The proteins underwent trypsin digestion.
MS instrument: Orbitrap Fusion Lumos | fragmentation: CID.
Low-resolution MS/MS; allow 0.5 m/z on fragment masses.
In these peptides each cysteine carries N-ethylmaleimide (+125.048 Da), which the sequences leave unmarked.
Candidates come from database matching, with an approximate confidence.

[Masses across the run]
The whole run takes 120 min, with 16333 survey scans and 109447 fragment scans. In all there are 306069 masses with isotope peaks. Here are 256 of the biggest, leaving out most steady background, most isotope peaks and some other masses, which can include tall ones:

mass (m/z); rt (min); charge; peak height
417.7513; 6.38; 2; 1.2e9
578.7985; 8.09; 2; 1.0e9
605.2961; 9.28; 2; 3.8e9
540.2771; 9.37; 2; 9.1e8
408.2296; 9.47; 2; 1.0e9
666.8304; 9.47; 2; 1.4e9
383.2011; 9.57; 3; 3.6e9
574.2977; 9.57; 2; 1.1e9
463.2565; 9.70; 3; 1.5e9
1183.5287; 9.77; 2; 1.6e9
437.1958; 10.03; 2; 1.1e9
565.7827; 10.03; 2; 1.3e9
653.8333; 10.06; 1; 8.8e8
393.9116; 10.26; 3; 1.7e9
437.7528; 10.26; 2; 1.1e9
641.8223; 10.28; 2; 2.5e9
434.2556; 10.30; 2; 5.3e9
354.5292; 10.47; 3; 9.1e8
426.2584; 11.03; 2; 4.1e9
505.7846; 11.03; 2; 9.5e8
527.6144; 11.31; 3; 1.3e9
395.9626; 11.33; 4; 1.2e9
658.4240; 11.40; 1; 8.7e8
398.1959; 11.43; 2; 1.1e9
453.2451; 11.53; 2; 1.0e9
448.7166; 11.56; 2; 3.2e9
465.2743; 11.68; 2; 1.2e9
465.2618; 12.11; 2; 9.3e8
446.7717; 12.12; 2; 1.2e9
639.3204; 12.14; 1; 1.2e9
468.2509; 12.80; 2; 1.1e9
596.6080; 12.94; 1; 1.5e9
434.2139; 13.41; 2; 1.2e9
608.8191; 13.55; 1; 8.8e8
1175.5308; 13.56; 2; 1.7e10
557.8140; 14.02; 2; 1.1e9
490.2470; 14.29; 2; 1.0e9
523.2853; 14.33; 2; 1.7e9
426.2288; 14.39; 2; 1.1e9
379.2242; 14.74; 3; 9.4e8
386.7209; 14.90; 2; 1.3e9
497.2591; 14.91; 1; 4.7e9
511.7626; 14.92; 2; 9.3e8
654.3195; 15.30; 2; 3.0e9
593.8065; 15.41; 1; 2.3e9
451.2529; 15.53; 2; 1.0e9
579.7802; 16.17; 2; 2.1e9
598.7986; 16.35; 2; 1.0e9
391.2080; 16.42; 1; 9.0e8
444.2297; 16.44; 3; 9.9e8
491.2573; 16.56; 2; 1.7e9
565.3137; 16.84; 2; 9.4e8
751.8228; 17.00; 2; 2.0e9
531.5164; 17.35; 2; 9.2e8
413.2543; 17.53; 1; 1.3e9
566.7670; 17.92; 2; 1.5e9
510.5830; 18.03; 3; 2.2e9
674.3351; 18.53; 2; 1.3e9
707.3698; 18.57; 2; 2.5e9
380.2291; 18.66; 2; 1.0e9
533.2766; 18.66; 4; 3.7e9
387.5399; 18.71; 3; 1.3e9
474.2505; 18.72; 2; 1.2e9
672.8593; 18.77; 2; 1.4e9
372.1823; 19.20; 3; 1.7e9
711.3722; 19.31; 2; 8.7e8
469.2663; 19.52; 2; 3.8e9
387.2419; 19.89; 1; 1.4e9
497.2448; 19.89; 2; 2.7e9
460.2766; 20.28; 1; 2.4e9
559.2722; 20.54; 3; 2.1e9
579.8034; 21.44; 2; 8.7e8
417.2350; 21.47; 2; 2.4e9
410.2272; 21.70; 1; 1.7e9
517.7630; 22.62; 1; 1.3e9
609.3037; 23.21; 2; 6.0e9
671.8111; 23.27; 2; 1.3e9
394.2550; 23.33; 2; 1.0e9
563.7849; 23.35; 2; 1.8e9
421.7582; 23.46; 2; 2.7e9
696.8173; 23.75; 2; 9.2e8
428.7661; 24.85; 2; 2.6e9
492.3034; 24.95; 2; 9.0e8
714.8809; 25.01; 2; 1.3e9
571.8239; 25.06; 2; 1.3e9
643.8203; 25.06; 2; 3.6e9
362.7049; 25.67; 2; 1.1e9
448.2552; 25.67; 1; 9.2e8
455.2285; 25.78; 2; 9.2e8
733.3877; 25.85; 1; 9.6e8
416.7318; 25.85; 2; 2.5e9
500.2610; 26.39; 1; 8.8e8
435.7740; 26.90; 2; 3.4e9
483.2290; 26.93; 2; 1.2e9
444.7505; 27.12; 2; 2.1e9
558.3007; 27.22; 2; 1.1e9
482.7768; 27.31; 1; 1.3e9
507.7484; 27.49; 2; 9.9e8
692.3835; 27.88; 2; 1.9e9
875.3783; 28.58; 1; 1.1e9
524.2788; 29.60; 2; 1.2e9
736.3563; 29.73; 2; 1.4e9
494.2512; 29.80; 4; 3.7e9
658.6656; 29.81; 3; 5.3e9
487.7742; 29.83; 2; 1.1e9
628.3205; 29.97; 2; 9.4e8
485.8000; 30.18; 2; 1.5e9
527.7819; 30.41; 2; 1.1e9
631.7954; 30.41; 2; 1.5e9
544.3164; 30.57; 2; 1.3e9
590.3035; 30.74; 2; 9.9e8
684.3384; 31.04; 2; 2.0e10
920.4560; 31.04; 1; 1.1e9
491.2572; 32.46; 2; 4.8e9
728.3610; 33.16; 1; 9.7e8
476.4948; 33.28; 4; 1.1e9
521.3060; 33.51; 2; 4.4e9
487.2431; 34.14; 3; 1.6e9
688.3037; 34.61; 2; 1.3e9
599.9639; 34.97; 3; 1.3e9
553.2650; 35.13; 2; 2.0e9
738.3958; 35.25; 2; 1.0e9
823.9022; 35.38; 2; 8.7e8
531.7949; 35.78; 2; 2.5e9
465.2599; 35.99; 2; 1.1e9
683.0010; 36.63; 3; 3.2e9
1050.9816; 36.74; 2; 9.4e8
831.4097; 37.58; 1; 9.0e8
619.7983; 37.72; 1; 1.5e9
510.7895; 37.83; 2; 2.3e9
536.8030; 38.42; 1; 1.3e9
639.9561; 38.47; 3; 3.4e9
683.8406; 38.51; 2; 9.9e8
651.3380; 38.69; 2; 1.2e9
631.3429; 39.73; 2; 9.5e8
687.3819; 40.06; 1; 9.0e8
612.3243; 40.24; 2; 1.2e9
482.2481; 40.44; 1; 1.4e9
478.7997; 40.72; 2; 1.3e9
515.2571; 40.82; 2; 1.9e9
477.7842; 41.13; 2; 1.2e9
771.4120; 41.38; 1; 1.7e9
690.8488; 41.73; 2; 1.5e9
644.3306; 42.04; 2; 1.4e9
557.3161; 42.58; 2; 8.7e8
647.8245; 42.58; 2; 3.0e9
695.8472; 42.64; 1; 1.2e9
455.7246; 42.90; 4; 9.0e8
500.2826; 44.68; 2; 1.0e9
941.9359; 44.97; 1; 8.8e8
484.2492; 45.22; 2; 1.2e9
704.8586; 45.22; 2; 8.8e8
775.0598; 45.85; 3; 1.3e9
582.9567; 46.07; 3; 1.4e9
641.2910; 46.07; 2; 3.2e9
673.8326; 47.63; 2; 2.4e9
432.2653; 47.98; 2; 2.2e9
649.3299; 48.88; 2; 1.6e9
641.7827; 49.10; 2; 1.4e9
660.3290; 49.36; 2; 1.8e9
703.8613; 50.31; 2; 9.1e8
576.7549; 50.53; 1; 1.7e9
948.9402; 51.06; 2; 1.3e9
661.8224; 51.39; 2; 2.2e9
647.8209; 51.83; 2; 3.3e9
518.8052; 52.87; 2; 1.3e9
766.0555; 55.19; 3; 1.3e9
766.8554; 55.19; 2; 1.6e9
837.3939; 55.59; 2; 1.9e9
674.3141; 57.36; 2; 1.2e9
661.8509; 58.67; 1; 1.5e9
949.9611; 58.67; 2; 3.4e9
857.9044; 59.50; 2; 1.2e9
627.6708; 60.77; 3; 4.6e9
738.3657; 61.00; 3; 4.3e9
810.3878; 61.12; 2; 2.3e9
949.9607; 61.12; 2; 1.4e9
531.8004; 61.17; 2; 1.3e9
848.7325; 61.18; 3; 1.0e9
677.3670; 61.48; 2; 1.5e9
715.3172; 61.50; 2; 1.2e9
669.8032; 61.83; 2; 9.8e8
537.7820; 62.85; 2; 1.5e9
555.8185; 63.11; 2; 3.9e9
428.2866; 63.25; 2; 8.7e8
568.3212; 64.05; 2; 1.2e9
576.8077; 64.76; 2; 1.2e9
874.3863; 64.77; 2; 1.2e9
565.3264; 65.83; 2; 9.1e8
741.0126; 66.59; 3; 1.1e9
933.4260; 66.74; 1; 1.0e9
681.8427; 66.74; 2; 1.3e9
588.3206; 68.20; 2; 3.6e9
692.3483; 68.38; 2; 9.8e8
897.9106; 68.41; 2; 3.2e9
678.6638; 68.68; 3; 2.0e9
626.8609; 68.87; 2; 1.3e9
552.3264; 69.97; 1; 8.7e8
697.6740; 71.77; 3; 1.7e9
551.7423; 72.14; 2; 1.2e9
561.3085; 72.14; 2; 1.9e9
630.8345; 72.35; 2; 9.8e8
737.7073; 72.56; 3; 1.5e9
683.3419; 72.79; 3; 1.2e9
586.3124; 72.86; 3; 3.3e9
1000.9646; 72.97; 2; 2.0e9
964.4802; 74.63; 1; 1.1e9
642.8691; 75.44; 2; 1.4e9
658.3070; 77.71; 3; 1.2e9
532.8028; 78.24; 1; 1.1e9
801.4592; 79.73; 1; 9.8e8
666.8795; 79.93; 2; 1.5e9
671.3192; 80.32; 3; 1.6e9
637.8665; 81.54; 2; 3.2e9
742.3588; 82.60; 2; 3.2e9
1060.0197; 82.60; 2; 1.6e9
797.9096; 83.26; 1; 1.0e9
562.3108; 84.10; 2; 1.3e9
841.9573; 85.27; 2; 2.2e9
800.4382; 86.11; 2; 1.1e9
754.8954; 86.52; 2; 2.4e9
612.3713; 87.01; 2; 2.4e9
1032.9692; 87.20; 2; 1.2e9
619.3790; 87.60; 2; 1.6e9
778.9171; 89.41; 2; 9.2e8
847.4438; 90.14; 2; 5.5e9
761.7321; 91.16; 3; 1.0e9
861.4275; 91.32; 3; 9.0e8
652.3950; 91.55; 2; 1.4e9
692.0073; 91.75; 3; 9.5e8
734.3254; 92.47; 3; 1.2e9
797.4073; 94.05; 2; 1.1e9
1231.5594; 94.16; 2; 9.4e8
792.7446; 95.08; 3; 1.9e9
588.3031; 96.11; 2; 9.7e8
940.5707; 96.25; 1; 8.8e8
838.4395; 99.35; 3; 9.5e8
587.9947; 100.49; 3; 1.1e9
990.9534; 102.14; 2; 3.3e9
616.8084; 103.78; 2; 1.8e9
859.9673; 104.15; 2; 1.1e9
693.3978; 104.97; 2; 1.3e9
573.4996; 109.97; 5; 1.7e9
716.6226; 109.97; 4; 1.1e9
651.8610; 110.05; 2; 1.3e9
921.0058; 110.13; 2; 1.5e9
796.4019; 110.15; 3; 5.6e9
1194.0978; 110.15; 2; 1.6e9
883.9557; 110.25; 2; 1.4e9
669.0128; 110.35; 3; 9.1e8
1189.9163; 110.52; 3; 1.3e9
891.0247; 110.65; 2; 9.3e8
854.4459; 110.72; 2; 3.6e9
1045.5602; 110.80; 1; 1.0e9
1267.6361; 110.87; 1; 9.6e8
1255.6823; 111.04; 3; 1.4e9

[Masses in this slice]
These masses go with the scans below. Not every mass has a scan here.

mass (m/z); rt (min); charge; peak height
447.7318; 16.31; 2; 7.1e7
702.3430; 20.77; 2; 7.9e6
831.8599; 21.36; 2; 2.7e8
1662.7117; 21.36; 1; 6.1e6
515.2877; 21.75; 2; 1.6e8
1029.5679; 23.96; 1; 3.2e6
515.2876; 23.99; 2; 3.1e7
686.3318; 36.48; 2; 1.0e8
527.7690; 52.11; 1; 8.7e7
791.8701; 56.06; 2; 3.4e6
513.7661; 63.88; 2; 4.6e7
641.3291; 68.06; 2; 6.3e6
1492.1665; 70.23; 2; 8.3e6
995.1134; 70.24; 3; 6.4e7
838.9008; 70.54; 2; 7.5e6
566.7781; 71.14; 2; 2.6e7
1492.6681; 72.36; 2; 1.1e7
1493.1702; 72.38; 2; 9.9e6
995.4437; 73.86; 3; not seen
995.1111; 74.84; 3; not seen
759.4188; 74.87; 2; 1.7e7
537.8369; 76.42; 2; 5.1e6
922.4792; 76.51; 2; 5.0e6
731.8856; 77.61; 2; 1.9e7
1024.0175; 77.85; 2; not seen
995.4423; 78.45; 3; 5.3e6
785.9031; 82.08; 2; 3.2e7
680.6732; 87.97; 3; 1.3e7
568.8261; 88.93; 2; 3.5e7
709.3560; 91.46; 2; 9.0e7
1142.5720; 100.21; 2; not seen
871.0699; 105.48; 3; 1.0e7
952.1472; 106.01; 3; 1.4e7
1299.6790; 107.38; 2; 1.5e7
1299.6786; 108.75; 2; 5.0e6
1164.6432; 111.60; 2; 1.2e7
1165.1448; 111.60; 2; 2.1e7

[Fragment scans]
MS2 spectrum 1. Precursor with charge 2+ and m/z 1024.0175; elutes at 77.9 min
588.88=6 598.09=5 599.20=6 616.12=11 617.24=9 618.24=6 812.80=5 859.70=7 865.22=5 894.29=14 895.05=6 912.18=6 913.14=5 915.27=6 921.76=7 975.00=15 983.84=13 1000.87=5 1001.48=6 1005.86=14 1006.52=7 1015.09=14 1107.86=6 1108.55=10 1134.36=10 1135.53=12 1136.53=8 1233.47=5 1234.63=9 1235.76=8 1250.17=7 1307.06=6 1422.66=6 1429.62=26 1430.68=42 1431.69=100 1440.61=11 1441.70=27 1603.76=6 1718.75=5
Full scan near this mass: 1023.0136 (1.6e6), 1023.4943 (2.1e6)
Explained peaks: none
Putative peptide: no reliable match

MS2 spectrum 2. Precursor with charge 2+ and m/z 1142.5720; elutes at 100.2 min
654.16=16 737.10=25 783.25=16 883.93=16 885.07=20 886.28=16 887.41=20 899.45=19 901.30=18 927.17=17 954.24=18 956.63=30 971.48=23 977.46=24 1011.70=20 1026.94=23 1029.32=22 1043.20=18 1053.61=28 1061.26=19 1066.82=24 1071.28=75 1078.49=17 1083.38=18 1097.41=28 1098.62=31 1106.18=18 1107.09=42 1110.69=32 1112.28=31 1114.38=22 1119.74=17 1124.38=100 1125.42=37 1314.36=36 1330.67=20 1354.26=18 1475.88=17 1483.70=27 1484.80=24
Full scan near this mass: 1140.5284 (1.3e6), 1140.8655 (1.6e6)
Explained peaks: none
Putative peptide: unknown

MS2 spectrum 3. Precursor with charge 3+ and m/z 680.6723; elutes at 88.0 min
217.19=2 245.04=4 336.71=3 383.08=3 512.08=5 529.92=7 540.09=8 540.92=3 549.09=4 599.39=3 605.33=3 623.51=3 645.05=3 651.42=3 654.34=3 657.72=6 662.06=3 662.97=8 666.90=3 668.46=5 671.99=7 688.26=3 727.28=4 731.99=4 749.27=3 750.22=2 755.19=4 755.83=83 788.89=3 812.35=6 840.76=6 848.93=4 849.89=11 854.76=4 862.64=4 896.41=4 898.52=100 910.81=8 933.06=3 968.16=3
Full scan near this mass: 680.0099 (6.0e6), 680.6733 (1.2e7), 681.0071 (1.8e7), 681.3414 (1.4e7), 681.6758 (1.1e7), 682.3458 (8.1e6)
Explained peaks: y12^2+ (657.72), y14^2+ +PV (755.83), y15^2+ +L (812.35), y16^2+ +G (840.76), y17^2+ +N(deam) (898.52), b2 +DE (245.04), b5-18 (512.08)
Putative peptide: DEN(deam)GLPVATHFSVPTEGLR - 0.90

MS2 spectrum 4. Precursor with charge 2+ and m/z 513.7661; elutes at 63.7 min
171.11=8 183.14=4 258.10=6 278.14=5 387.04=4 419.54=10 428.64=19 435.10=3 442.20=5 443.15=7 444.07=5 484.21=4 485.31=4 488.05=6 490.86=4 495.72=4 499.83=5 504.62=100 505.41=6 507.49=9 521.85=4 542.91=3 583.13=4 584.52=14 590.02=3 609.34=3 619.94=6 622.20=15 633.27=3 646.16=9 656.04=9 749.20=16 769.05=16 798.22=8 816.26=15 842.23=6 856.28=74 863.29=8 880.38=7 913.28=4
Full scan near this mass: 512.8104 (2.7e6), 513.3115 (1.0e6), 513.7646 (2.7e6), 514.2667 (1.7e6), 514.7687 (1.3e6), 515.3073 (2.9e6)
Explained peaks: y4 (507.49), y5 +D (622.20), y6 +F (769.05), y7 +S (856.28), y7^2+ (428.64), b2 +GL (171.11), b3 +S (258.10), b8 (880.38), b4-18 (387.04), b8-17 (863.29), parent-18^2+ (504.62)
Putative peptide: GLSFDNFVK - 0.99

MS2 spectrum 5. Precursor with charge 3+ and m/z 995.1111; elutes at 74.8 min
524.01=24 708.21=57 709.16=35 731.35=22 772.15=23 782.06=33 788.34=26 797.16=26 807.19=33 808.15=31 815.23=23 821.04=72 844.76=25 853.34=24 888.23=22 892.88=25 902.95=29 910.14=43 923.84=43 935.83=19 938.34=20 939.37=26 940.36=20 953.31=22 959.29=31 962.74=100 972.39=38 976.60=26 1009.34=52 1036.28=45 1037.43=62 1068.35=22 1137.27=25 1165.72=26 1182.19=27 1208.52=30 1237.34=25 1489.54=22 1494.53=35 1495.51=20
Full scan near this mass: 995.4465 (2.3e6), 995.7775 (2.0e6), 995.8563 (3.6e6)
Explained peaks: y4 (524.01), y6 +EE (782.06), y7 +Q (910.14), y8 +V (1009.34), y9 +Q (1137.27), y10 +A (1208.52), y13 +GTQ (1494.53), y14^2+ +V (797.16), b8 (853.34), b13 (1489.54), b16^2+ +GTQ (888.23), b17^2+ +A (923.84), b19^2+ +QV (1037.43), b21^2+ +QE (1165.72), y14-18^2+ (788.34), y15-18^2+ (844.76), b15-18^2+ (815.23), y13 isotope (1495.51)
Putative peptide: WEGDGNGHCPVLVGTQAQVQEEYEGR - 0.90

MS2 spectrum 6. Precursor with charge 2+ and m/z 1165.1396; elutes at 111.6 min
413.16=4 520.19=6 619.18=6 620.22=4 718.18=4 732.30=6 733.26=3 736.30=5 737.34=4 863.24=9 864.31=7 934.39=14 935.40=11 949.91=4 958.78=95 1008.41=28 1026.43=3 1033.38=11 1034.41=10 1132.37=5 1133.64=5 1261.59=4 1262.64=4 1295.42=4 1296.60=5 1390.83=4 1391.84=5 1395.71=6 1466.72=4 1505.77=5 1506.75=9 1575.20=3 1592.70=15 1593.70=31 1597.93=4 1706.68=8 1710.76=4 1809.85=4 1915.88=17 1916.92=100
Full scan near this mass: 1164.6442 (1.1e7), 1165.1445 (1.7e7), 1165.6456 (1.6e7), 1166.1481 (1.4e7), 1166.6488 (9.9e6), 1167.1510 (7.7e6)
Explained peaks: y4 (520.19), y5 +V (619.18), y6 +L (732.30), y7 +M (863.24), y8 +A (934.39), y9 +V (1033.38), y10 +V (1132.37), y11 +E (1261.59), y12 +E (1390.83), y13 +D (1505.77), y14 +S (1592.70), y17 +PLL (1915.88), y17^2+ (958.78), y18^2+ +V (1008.41), b4 (413.16), b7 +PLL (736.30), b12 (1295.42), b7-18 (718.18), y6 isotope (733.26), y7 isotope (864.31), y8 isotope (935.40)
Putative peptide: TLVVPLLSDEEVVAMLVELMK at M+1 - 0.99

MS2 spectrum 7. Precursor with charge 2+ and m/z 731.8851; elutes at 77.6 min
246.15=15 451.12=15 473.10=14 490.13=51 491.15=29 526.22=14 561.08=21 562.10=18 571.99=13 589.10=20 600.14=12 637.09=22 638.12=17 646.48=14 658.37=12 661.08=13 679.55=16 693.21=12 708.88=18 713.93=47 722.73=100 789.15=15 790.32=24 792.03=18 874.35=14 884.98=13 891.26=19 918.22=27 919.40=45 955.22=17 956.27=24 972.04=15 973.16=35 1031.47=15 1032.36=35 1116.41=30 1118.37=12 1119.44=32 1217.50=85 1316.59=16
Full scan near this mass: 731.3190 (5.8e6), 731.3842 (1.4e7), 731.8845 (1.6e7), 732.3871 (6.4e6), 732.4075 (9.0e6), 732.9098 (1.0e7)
Explained peaks: y2 +VK (246.15), y4 +MI (490.13), y5 +A (561.08), y7 +EV (789.15), y8 +E (918.22), y9 +L (1031.47), y10 +S (1118.37), b10 (972.04), y4-17 (473.10), b6-18 (526.22), b10-17 (955.22)
Putative peptide: AGNTSLEEVAMIVK at M+1 - 0.99

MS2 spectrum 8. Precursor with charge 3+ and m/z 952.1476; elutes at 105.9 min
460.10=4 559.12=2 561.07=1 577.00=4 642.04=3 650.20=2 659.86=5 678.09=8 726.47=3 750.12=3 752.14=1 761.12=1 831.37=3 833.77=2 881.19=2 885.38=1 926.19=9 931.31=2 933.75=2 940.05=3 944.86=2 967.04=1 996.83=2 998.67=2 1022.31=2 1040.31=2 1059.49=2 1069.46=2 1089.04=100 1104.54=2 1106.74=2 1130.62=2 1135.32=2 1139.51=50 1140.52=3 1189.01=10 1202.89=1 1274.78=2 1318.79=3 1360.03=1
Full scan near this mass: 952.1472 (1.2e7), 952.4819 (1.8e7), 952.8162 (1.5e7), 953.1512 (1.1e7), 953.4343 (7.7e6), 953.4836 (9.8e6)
Explained peaks: y17^2+ (926.19), y20^2+ +PEV (1089.04), y20^3+ (726.47), y21^2+ +T (1139.51), y22^2+ +V (1189.01), y25^2+ +SGD (1318.79), b5-18 (460.10)
Putative peptide: AFSGDVTPEVPASILQMHQDVTVVADK - 0.90

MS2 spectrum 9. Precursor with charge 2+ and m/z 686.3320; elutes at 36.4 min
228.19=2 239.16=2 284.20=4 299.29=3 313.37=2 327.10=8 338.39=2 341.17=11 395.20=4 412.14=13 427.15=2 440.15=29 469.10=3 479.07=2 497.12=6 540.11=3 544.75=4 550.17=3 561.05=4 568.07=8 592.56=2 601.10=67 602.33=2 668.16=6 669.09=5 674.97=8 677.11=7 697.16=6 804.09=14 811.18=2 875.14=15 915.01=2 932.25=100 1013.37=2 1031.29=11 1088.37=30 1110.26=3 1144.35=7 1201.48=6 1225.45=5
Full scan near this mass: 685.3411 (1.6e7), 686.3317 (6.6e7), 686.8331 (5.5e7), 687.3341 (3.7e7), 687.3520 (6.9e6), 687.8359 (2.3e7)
Explained peaks: y4 (561.05), y5 +N (674.97), y6 +E (804.09), y7 +A (875.14), y8 +G (932.25), y9 +V (1031.29), y10 +G (1088.37), y10^2+ (544.75), y11 +I (1201.48), y11^2+ (601.10), b3 +AVI (284.20), b4 +G (341.17), b5 +V (440.15), b6 +G (497.12), b7 +A (568.07), b8 +E (697.16), b9 +N (811.18), b11 +CA (1110.26), b12 +D (1225.45), y9-18 (1013.37), b6-18 (479.07), b7-18 (550.17), a5 (412.14), a6 (469.10), parent-18^2+ (677.11)
Putative peptide: AVIGVGAENCADK - 0.99

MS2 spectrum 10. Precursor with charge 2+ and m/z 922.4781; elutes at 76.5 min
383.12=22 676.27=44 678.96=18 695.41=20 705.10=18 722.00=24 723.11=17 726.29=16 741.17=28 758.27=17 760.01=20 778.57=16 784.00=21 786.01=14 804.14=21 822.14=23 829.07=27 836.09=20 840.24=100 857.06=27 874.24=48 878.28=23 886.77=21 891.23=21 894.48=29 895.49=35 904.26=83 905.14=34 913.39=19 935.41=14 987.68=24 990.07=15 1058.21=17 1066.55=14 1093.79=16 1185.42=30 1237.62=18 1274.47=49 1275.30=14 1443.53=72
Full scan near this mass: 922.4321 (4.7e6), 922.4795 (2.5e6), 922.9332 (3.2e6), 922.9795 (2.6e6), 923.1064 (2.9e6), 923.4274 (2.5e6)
Explained peaks: y8 (760.01), y9 +N (874.24), y11 +AI (1058.21), y13 +TD (1274.47), b7 (786.01), b8-17 (840.24), a7 (758.27), parent-18^2+ (913.39), y13 isotope (1275.30)
Putative peptide: LNQTITDAINGAADGITR - 0.90

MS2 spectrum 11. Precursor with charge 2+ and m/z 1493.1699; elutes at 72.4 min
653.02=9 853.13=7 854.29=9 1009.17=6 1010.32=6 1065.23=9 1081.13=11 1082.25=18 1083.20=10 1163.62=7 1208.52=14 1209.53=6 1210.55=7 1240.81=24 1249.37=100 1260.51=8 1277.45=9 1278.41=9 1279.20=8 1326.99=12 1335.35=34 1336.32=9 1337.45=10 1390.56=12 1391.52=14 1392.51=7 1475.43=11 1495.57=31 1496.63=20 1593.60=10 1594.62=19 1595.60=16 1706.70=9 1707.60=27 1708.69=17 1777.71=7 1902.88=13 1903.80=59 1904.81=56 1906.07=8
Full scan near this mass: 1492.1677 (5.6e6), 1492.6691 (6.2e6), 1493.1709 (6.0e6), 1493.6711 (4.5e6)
Explained peaks: y5 (653.02), y8 +VQE (1009.17), y10 +AQ (1208.52), y11 +Q(deam) (1337.45), y13 +GT (1495.57), y14 +V (1594.62), y15 +L (1707.60), y15^2+ (854.29), y17 +PV (1903.80), y20^2+ +GHC (1163.62), y24^2+ (1335.35), b8 (853.13), b9 +C (1081.13), b11 +PV (1277.45), b12 +L (1390.56), b11-17 (1260.51), y22^2+ or a11 (1249.37), y10 isotope (1209.53), b11 isotope (1278.41), y13 isotope (1496.63), y14 isotope (1595.60), y15 isotope (1708.69), y17 isotope (1904.81)
Putative peptide: WEGDGNGHCPVLVGTQ(deam)AQVQEEYEGR at M+1 - 0.30 or WEGDGNGHCPVLVGTQAQVQ(deam)EEYEGR at M+1 - 0.25 or WEGDGNGHCPVLVGTQAQ(deam)VQEEYEGR at M+1 - 0.20 or WEGDGN(deam)GHCPVLVGTQAQVQEEYEGR at M+1 - 0.10

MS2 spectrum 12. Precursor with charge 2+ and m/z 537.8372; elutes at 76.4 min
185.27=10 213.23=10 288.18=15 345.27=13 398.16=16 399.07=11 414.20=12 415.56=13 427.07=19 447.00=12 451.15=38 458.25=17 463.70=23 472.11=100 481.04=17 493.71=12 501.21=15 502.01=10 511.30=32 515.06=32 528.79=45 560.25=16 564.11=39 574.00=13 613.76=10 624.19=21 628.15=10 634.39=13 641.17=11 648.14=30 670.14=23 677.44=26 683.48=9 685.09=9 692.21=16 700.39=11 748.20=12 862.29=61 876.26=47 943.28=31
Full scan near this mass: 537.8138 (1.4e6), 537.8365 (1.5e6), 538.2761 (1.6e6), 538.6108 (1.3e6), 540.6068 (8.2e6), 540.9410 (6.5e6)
Explained peaks: y2 +RI (288.18), y3 +Y (451.15), y4 +L (564.11), y5 +L (677.44), y6 +A (748.20), y7 +N (862.29), b2 +IV (213.23), b4 +NA (398.16), b5 +L (511.30), b6 +L (624.19), b8 +YR (943.28), b8^2+ (472.11), parent-18^2+ (528.79)
Putative peptide: IVNALLYRI - 0.99

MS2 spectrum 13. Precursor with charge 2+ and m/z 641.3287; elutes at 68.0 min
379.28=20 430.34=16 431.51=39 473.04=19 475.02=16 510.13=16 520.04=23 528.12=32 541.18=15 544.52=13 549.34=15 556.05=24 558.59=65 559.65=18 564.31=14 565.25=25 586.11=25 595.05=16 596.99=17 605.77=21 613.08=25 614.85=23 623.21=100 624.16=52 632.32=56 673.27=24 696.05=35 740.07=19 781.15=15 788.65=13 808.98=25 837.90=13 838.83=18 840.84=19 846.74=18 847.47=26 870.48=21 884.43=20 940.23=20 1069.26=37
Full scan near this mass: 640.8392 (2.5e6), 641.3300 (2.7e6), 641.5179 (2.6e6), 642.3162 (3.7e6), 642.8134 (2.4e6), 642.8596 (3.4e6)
Explained peaks: y6 (696.05), y8 +MI (940.23), y9 +E (1069.26), b4 (473.04), b5 +I (586.11), b10^2+ (558.59), parent-18^2+ (632.32)
Putative peptide: LVEMIDTTGRF - 0.99

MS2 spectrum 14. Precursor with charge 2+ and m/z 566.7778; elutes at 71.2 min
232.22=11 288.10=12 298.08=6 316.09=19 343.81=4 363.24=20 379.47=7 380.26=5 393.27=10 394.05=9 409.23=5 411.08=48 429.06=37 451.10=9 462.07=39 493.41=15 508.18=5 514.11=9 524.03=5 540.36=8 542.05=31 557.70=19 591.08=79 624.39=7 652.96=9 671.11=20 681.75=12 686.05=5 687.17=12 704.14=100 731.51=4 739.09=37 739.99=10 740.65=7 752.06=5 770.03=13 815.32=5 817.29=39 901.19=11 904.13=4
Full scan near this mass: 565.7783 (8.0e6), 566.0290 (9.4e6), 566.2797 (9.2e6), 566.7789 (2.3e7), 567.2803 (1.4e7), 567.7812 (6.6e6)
Explained peaks: y3 +MGR (363.24), y4 +V (462.07), y5 +E (591.08), y6 +I (704.14), y7 +I (817.29), y7^2+ (409.23), y8 +S (904.13), b2 +CS (316.09), b3 +I (429.06), b4 +I (542.05), b5 +E (671.11), b6 +V (770.03), b7 +M (901.19), y6-18 (686.05), y6-17 (687.17), b2-18 (298.08), b3-18 (411.08), b4-18 (524.03), b6-18 (752.06), a2 (288.10), a4 (514.11), parent-18^2+ (557.70)
Putative peptide: CSIIEVMGR - 0.99

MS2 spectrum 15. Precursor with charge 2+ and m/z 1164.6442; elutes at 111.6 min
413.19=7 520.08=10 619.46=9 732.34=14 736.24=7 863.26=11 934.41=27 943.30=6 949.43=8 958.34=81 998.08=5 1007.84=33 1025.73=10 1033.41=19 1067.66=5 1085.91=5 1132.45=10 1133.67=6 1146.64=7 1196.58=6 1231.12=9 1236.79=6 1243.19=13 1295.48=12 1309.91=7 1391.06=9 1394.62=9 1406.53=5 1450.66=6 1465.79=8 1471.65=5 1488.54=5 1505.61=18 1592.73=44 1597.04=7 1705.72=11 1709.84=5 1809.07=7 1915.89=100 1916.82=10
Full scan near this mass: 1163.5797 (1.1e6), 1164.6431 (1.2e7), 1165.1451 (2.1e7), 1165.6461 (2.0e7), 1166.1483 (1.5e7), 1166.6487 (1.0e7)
Explained peaks: y4 (520.08), y5 +V (619.46), y6 +L (732.34), y7 +M (863.26), y8 +A (934.41), y9 +V (1033.41), y10 +V (1132.45), y13 +DEE (1505.61), y14 +S (1592.73), y15 +L (1705.72), y17 +PL (1915.89), y17^2+ (958.34), y18^2+ +V (1007.84), b4 (413.19), b7 +PLL (736.24), b10 +SDE (1067.66), b11 +E (1196.58), b12 +V (1295.48), b13 +V (1394.62), b14 +A (1465.79), b16 +ML (1709.84), b17 +V (1809.07), y13-17 (1488.54), y17-18^2+ (949.43), y17 isotope (1916.82)
Putative peptide: TLVVPLLSDEEVVAMLVELMK - 0.99

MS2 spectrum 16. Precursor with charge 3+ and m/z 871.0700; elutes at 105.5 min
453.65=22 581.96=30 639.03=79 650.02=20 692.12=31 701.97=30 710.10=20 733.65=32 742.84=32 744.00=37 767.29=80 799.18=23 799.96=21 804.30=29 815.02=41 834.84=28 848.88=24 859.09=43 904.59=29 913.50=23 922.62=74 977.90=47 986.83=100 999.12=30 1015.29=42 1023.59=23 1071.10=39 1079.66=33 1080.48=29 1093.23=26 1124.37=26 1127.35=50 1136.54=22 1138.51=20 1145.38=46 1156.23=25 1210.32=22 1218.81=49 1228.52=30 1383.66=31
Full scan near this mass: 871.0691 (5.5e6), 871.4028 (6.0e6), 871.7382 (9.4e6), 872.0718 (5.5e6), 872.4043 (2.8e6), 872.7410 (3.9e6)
Explained peaks: y4 (581.96), y5 +G (639.03), y6 +A (710.10), y7 +G (767.29), y9 +CE (1124.37), y12^2+ +GSD (692.12), y13^2+ +T (742.84), y14^2+ +I (799.18), y16^2+ +PL (904.59), y18^2+ +HT (1023.59), b7 (804.30), b10 +PLI (1127.35), b11 +T (1228.52), b14^2+ +GSD (744.00), b16^2+ +CE (922.62), b18^2+ +GA (986.83), b19^2+ +G (1015.29), b20^2+ +E (1079.66), b21^2+ +M (1145.38), b22^2+ +F (1218.81), b18-18^2+ (977.90), b21-18^2+ (1136.54)
Putative peptide: GFVYVHTPLITGSDCEGAGEMFR - 0.99

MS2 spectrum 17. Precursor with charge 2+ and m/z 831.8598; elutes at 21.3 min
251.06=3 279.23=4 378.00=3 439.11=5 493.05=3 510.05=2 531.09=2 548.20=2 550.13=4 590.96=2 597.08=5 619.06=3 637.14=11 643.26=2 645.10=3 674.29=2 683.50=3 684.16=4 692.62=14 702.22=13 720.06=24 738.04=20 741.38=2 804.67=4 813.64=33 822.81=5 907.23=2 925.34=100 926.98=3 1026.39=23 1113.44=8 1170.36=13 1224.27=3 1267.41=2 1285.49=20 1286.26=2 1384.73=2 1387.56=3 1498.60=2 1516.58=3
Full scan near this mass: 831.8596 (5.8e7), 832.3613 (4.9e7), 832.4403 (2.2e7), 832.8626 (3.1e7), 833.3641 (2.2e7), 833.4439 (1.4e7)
Explained peaks: y3 +YEK (439.11), y4 +A (510.05), y5 +S (597.08), y6 +S (684.16), y7 +G (741.38), y9 +PS (925.34), y10 +T (1026.39), y11 +S (1113.44), y12 +G (1170.36), y13 +D (1285.49), y13^2+ (643.26), y14^2+ +V (692.62), b3 +DYV (378.00), b4 +D (493.05), b5 +G (550.13), b6 +S (637.14), b7 +T (738.04), b13 (1224.27), b14 +Y (1387.56), b15 +E (1516.58), y9-18 (907.23), y13-18 (1267.41), b6-18 (619.06), b7-18 (720.06), b15-18 (1498.60), a2 (251.06), parent-18^2+ (822.81)
Putative peptide: DYVDGSTPSGSSAYEK - 0.99

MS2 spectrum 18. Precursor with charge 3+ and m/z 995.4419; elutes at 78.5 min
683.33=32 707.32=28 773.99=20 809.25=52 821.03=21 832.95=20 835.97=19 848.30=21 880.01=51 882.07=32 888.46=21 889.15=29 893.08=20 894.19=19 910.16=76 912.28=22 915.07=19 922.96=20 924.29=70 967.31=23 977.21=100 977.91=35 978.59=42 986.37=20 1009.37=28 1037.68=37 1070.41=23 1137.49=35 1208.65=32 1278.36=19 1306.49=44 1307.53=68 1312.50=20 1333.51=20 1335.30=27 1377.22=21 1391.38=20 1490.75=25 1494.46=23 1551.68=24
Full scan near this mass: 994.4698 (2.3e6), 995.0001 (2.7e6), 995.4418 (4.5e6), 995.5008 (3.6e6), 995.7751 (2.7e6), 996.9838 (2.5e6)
Compared with scan 5, this peptide measures about 0.99 Da heavier. The peaks in common include scan 5's b17^2+, b19^2+, y7, y8, y9, y10 and y13.
Explained peaks: y7 (910.16), y8 +V (1009.37), y9 +Q (1137.49), y10 +A (1208.65), y13 +GTQ (1494.46), y23^2+ (1306.49), y24^2+ +G (1335.30), b11 (1278.36), b12 +L (1391.38), b13 +V (1490.75), b16^2+ +GTQ (889.15), b17^2+ +A (924.29), b19^2+ +QV (1037.68), b23^2+ (1312.50), b24^2+ +E (1377.22), b16-18^2+ (880.01)
Putative peptide: WEGDGN(deam)GHCPVLVGTQAQVQEEYEGR - 0.75

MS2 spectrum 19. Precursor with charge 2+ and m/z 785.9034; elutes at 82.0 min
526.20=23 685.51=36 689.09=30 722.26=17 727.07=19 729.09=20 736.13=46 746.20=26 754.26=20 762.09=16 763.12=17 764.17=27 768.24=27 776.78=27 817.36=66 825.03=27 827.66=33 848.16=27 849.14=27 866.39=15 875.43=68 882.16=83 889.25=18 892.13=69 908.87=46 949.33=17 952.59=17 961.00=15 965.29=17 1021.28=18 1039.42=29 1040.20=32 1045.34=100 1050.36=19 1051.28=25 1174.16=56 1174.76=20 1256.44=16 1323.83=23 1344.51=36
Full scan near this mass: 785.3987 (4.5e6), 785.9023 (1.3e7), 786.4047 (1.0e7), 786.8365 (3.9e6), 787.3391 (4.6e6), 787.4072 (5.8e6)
Explained peaks: y6 (754.26), y7 +A (825.03), y8 +G (882.16), y9 +Y (1045.34), y10 +E (1174.16), y12 +GL (1344.51), b5 (526.20), b6 +Y (689.09), b7 +G (746.20), b8 +A (817.36), parent-18^2+ (776.78)
Putative peptide: ILGLEYGADDYITK - 0.99

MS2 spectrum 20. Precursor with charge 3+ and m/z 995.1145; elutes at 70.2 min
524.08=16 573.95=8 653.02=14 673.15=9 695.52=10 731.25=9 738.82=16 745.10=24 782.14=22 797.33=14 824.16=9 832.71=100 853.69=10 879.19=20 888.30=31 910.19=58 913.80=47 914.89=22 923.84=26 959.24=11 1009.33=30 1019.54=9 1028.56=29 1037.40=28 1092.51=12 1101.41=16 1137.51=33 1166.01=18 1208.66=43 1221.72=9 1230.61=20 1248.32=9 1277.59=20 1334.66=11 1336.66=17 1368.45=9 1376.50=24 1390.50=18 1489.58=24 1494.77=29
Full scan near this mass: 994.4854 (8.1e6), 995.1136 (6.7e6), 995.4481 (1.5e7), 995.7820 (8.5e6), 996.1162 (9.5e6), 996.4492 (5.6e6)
The same precursor as scan 5, but 5 min earlier. Shared peaks include that scan's y4, y6, y7, y8, y9, y10, y13 and y14^2+.
Explained peaks: y4 (524.08), y5 +E (653.02), y6 +E (782.14), y7 +Q (910.19), y8 +V (1009.33), y9 +Q (1137.51), y10 +A (1208.66), y11 +Q (1336.66), y13 +GT (1494.77), y14^2+ +V (797.33), y22^2+ (1248.32), y22^3+ (832.71), y24^2+ +GD (1334.66), b11 (1277.59), b12 +L (1390.50), b13 +V (1489.58), b13^2+ (745.10), b15^2+ +GT (824.16), b16^2+ +Q (888.30), b17^2+ +A (923.84), b19^2+ +QV (1037.40), b20^2+ +Q (1101.41), b21^2+ +E (1166.01), b22^2+ +E (1230.61), b24^2+ +YE (1376.50), y13-18^2+ (738.82), b19-18^2+ (1028.56), b20-18^2+ (1092.51), b22-18^2+ (1221.72)
Putative peptide: WEGDGNGHCPVLVGTQAQVQEEYEGR - 0.99

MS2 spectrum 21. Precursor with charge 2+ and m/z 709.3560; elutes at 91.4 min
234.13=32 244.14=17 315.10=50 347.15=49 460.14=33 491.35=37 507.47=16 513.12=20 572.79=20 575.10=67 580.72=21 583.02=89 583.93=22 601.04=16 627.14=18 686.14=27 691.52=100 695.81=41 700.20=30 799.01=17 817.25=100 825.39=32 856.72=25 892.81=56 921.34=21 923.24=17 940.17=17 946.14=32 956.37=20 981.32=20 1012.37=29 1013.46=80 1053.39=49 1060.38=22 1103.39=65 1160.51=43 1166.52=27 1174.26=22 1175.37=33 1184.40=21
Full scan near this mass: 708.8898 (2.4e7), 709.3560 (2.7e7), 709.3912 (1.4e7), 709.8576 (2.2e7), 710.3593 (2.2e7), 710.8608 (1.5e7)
Explained peaks: y2 +SK (234.13), y3 +L (347.15), y4 +I (460.14), y5 +D (575.10), y7 +LE (817.25), y8 +E (946.14), y9 +N (1060.38), y10 +D (1175.37), b5 (601.04), b10 (1184.40), b5-18 (583.02), b8-18 (940.17), b9-18 (1053.39), b10-18 (1166.52), y6-18 or a6 (686.14), parent-18^2+ (700.20)
Putative peptide: ELDNELEDILSK - 0.99

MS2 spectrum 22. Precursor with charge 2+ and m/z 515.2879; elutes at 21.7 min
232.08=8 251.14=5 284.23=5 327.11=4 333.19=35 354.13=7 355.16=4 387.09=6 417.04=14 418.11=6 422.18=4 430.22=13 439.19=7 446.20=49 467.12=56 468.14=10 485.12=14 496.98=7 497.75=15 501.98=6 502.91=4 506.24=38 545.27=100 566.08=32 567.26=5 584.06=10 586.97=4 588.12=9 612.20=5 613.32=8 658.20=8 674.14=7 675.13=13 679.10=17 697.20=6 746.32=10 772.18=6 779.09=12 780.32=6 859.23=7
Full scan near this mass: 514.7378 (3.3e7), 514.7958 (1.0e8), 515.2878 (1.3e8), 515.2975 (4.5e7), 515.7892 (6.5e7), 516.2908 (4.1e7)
Explained peaks: y2 +GR (232.08), y3 +T (333.19), y4 +I (446.20), y5 +V (545.27), y6 +I (658.20), y8^2+ +AN (422.18), b5 (485.12), b6 +V (584.06), b7 +I (697.20), b4-18 (354.13), b5-18 (467.12), parent-18^2+ (506.24)
Putative peptide: EGANIVITGR - 0.99

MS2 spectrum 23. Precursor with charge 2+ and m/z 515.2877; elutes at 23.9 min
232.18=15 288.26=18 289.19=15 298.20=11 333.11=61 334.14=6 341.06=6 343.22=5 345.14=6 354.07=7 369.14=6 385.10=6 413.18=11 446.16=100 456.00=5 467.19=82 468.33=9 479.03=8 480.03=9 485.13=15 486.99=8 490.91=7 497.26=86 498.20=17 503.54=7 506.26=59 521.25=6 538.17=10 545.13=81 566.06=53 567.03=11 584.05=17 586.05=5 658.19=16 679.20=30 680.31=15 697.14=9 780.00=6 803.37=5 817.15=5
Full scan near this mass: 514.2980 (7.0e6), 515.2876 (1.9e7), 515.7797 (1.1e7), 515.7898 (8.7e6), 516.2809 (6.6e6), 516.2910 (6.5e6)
The same precursor as scan 22, but 2 min later. Recurring here: that scan's b5, b6, b7, y2, y3, y4, y5 and y6.
Explained peaks: y2 +GR (232.18), y3 +T (333.11), y4 +I (446.16), y5 +V (545.13), y6 +I (658.19), b5 (485.13), b6 +V (584.05), b7 +I (697.14), y8-18^2+ (413.18), b4-18 (354.07), b5-18 (467.19), b6-18 (566.06), b7-18 (679.20), parent-18^2+ (506.26), b5-18 isotope (468.33), b6-18 isotope (567.03)
Putative peptide: EGANIVITGR - 0.99

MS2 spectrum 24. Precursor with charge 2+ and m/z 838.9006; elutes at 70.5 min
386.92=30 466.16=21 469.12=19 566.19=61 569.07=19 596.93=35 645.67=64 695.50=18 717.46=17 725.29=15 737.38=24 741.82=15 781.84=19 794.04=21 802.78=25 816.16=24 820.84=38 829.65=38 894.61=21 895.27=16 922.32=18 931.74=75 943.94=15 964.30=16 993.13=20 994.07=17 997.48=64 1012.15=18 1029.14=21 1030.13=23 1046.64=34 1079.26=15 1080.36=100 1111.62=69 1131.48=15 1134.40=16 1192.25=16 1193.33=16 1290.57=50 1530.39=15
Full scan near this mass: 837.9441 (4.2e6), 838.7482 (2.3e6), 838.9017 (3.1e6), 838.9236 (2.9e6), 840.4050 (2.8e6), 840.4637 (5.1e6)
Explained peaks: y5 (566.19), y7 +EV (794.04), y8 +Q (922.32), y9 +A (993.13), y10 +S (1080.36), y12 +PL (1290.57), y12^2+ (645.67), b3 +CGT (386.92), b5 +PL (596.93), b9 (1012.15), b10 +V (1111.62), b14 (1530.39), b4-18 (466.16), a5 (569.07), parent-18^2+ (829.65)
Putative peptide: CGTPLSAQEVAQGYK - 0.99

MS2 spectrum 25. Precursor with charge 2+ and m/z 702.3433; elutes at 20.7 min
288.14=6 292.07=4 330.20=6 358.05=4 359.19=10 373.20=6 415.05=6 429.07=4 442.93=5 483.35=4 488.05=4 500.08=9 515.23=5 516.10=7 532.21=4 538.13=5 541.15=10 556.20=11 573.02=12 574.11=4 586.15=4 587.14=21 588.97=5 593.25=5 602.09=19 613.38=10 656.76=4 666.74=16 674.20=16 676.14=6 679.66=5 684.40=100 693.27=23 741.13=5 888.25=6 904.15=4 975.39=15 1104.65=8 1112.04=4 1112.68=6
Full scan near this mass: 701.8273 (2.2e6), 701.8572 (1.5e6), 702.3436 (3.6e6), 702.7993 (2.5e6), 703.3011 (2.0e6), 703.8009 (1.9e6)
Explained peaks: y4 (500.08), y5 +L (613.38), y7 +FQ (888.25), y8 +S (975.39), y10^2+ +VE (602.09), y11^2+ +E (666.74), b4 (429.07), b5 +S (516.10), b8 +FQL (904.15), parent-18^2+ (693.27)
Putative peptide: AEVESFQLDHTK - 0.99

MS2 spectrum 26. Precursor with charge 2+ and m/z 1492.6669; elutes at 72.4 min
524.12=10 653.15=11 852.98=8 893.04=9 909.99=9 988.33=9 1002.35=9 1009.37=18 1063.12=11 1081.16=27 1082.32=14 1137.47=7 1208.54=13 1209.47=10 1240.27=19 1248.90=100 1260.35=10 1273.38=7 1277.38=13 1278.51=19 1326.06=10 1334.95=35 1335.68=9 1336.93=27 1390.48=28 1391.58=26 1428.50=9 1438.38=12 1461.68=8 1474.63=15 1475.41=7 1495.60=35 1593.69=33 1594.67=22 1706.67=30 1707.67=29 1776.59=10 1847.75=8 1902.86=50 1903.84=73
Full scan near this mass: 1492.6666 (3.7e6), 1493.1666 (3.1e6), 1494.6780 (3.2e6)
Explained peaks: y4 (524.12), y5 +E (653.15), y8 +VQE (1009.37), y9 +Q (1137.47), y10 +A (1208.54), y13 +GTQ(deam) (1495.60), y14 +V (1594.67), y15 +L (1707.67), y17 +PV (1903.84), y22^2+ (1248.90), y24^2+ +GD (1334.95), b9 (1081.16), b11 +PV (1277.38), b12 +L (1390.48), b16 (1776.59), b17 +A (1847.75), b18^2+ +Q (988.33), y24-18^2+ (1326.06), b9-18 (1063.12), b11-17 (1260.35), b9 isotope (1082.32), y10 isotope (1209.47), b12 isotope (1391.58)
Putative peptide: WEGDGNGHCPVLVGTQ(deam)AQVQEEYEGR - 0.35 or WEGDGN(deam)GHCPVLVGTQAQVQEEYEGR - 0.30 or WEGDGNGHCPVLVGTQAQVQEEYEGR at M+1 - 0.20

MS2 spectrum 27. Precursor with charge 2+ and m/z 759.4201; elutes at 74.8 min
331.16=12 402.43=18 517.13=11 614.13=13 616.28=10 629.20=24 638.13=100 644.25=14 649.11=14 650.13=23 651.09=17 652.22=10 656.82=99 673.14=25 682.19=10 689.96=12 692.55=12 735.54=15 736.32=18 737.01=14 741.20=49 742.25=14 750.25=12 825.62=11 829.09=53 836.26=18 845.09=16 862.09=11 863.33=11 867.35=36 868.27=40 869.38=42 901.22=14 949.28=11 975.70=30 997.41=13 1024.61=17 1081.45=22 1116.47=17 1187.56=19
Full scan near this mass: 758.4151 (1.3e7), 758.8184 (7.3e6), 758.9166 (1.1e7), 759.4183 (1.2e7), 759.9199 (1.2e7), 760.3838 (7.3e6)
Explained peaks: y4 (517.13), y5 +V (616.28), y6 +G (673.14), y7 +Y (836.26), y8 +L (949.28), y12^2+ (638.13), b7 (682.19), b8 +Y (845.09), parent-18^2+ (750.25)
Putative peptide: EIPASALYGVQTLR - 0.90

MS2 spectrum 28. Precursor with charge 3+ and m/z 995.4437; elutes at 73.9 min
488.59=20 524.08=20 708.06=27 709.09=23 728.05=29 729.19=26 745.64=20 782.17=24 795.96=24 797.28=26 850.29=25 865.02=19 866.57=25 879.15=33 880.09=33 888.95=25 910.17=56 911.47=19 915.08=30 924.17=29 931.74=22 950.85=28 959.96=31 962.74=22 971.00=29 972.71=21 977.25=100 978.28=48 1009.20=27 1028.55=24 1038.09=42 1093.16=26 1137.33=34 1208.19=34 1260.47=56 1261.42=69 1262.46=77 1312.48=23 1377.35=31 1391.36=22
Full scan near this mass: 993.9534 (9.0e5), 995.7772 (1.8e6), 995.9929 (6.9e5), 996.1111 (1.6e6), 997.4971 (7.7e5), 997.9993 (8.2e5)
Against scan 20, the neutral mass is about 0.99 Da heavier. Shared peaks include scan 20's b17^2+, y4, y6, y7, y8, y9, y10 and y14^2+.
Explained peaks: y4 (524.08), y6 +EE (782.17), y7 +Q (910.17), y8 +V (1009.20), y9 +Q (1137.33), y10 +A (1208.19), y14^2+ (797.28), b12 (1391.36), b13^2+ +V (745.64), b16^2+ +GTQ (888.95), b17^2+ +A (924.17), b19^2+ +QV (1038.09), b23^2+ (1312.48), b24^2+ +E (1377.35)
Putative peptide: WEGDGN(deam)GHCPVLVGTQAQVQEEYEGR - 0.75

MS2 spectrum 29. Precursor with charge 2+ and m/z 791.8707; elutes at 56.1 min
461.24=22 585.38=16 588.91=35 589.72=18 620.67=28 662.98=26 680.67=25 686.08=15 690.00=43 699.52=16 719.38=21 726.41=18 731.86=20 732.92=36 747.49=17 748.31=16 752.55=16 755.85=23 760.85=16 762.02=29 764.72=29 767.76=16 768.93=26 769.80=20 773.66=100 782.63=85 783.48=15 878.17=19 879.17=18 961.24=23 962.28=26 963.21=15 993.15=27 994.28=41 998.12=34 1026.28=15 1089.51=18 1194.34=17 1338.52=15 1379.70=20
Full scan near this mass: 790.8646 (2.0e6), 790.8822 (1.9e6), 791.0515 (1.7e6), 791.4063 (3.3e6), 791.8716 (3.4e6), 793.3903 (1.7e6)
Explained peaks: y8 (878.17), y9 +D (993.15), y13^2+ (719.38), b6 (588.91), b7-18 (686.08), parent-18^2+ (782.63), b6 isotope (589.72)
Putative peptide: SGIMSIDNGQFEAGR at M+1 - 0.55

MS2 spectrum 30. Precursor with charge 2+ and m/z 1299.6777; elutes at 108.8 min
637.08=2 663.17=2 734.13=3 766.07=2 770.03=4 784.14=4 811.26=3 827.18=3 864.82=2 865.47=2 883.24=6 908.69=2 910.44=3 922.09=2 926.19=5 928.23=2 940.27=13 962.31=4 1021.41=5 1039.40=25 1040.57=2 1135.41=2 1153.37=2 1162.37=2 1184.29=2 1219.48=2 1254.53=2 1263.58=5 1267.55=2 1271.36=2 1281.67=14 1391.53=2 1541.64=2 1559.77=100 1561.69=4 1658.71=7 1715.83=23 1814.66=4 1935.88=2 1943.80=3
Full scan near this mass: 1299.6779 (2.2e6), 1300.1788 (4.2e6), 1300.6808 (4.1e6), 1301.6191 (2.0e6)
Explained peaks: y6 (663.17), y7 +A (734.13), y9 +DL (962.31), y11 +TV (1162.37), y12 +T (1263.58), y13 +Q (1391.53), y15 +PA (1559.77), y16 +V (1658.71), y17 +G (1715.83), y18 +V (1814.66), y19 +E (1943.80), b7 (784.14), b8 +V (883.24), b9 +G (940.27), b10 +V (1039.40), b19 (1935.88), y15-18 (1541.64), b10-18 (1021.41), b10 isotope (1040.57)
Putative peptide: EAEVIIEVGVPAQTTVDLASTEAQK - 0.99

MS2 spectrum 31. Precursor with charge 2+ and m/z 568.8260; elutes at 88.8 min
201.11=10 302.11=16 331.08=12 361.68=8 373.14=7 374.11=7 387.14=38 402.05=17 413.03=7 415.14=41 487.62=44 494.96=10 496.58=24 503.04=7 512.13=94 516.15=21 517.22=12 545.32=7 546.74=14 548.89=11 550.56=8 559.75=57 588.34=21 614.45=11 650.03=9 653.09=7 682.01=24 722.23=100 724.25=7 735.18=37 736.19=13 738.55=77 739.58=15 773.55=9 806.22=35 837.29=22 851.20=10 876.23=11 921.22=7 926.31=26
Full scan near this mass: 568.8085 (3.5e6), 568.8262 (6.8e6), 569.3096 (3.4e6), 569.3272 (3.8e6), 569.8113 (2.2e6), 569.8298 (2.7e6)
Explained peaks: y4 (413.03), y7 +PIV (722.23), y7^2+ (361.68), y9 +GF (926.31), b4 (415.14), b7 +PIV (724.25), b8 +L (837.29), b9^2+ +H (487.62), b10^2+ +G (516.15), y10-18^2+ (503.04), a4 (387.14), y5 or b5 (512.13), parent-18^2+ (559.75)
Putative peptide: LPGFPIVLHGS - 0.99

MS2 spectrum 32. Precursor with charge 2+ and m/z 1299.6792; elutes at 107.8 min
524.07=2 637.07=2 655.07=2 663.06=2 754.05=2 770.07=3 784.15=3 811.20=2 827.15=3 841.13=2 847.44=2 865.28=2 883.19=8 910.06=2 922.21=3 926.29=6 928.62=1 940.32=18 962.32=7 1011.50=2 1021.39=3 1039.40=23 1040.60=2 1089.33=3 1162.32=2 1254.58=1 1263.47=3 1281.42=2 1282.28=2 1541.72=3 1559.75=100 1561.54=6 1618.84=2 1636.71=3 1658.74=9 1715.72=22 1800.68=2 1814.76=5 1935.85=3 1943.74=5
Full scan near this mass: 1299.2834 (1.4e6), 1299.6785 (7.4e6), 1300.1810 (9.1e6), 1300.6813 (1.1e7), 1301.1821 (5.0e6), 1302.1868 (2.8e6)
The same precursor as scan 30. Recurring here: that scan's y6, y9, y12, y15, y16, y17, y18 and y19.
Explained peaks: y6 (663.06), y9 +DLA (962.32), y12 +TTV (1263.47), y15 +PAQ (1559.75), y16 +V (1658.74), y17 +G (1715.72), y18 +V (1814.76), y19 +E (1943.74), b7 (784.15), b8 +V (883.19), b9 +G (940.32), b10 +V (1039.40), b16 (1636.71), b19 +DLA (1935.85), y15-18 (1541.72), b5-18 (524.07), b8-18 (865.28), b9-18 (922.21), b10-18 (1021.39), b10 isotope (1040.60)
Putative peptide: EAEVIIEVGVPAQTTVDLASTEAQK - 0.90

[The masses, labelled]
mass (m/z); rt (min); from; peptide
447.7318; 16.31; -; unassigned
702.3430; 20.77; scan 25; AEVESFQLDHTK
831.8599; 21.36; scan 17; DYVDGSTPSGSSAYEK
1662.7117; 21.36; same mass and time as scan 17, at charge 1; DYVDGSTPSGSSAYEK
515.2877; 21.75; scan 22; EGANIVITGR
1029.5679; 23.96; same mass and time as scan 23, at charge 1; EGANIVITGR
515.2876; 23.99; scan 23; EGANIVITGR
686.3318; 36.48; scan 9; AVIGVGAENCADK
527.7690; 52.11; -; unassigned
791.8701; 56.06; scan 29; SGIMSIDNGQFEAGR at M+1 (uncertain)
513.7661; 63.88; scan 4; GLSFDNFVK
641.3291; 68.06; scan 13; LVEMIDTTGRF
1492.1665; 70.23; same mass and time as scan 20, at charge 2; WEGDGNGHCPVLVGTQAQVQEEYEGR
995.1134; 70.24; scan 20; WEGDGNGHCPVLVGTQAQVQEEYEGR
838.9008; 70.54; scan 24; CGTPLSAQEVAQGYK
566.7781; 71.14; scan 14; CSIIEVMGR
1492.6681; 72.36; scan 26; WEGDGNGHCPVLVGTQ(deam)AQVQEEYEGR (uncertain)
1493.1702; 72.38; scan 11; WEGDGNGHCPVLVGTQ(deam)AQVQEEYEGR at M+1 (uncertain)
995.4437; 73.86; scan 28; WEGDGN(deam)GHCPVLVGTQAQVQEEYEGR (uncertain)
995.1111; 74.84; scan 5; WEGDGNGHCPVLVGTQAQVQEEYEGR
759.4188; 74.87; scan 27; EIPASALYGVQTLR
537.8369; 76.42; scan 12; IVNALLYRI
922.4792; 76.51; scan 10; LNQTITDAINGAADGITR
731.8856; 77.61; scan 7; AGNTSLEEVAMIVK at M+1
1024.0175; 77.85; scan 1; unassigned
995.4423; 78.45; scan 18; WEGDGN(deam)GHCPVLVGTQAQVQEEYEGR (uncertain)
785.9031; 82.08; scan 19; ILGLEYGADDYITK
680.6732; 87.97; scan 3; DEN(deam)GLPVATHFSVPTEGLR
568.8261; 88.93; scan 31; LPGFPIVLHGS
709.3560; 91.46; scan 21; ELDNELEDILSK
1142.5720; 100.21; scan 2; unassigned
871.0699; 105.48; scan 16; GFVYVHTPLITGSDCEGAGEMFR
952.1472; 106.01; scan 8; AFSGDVTPEVPASILQMHQDVTVVADK
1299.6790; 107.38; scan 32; EAEVIIEVGVPAQTTVDLASTEAQK
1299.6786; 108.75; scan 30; EAEVIIEVGVPAQTTVDLASTEAQK
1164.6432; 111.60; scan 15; TLVVPLLSDEEVVAMLVELMK
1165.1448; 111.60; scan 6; TLVVPLLSDEEVVAMLVELMK at M+1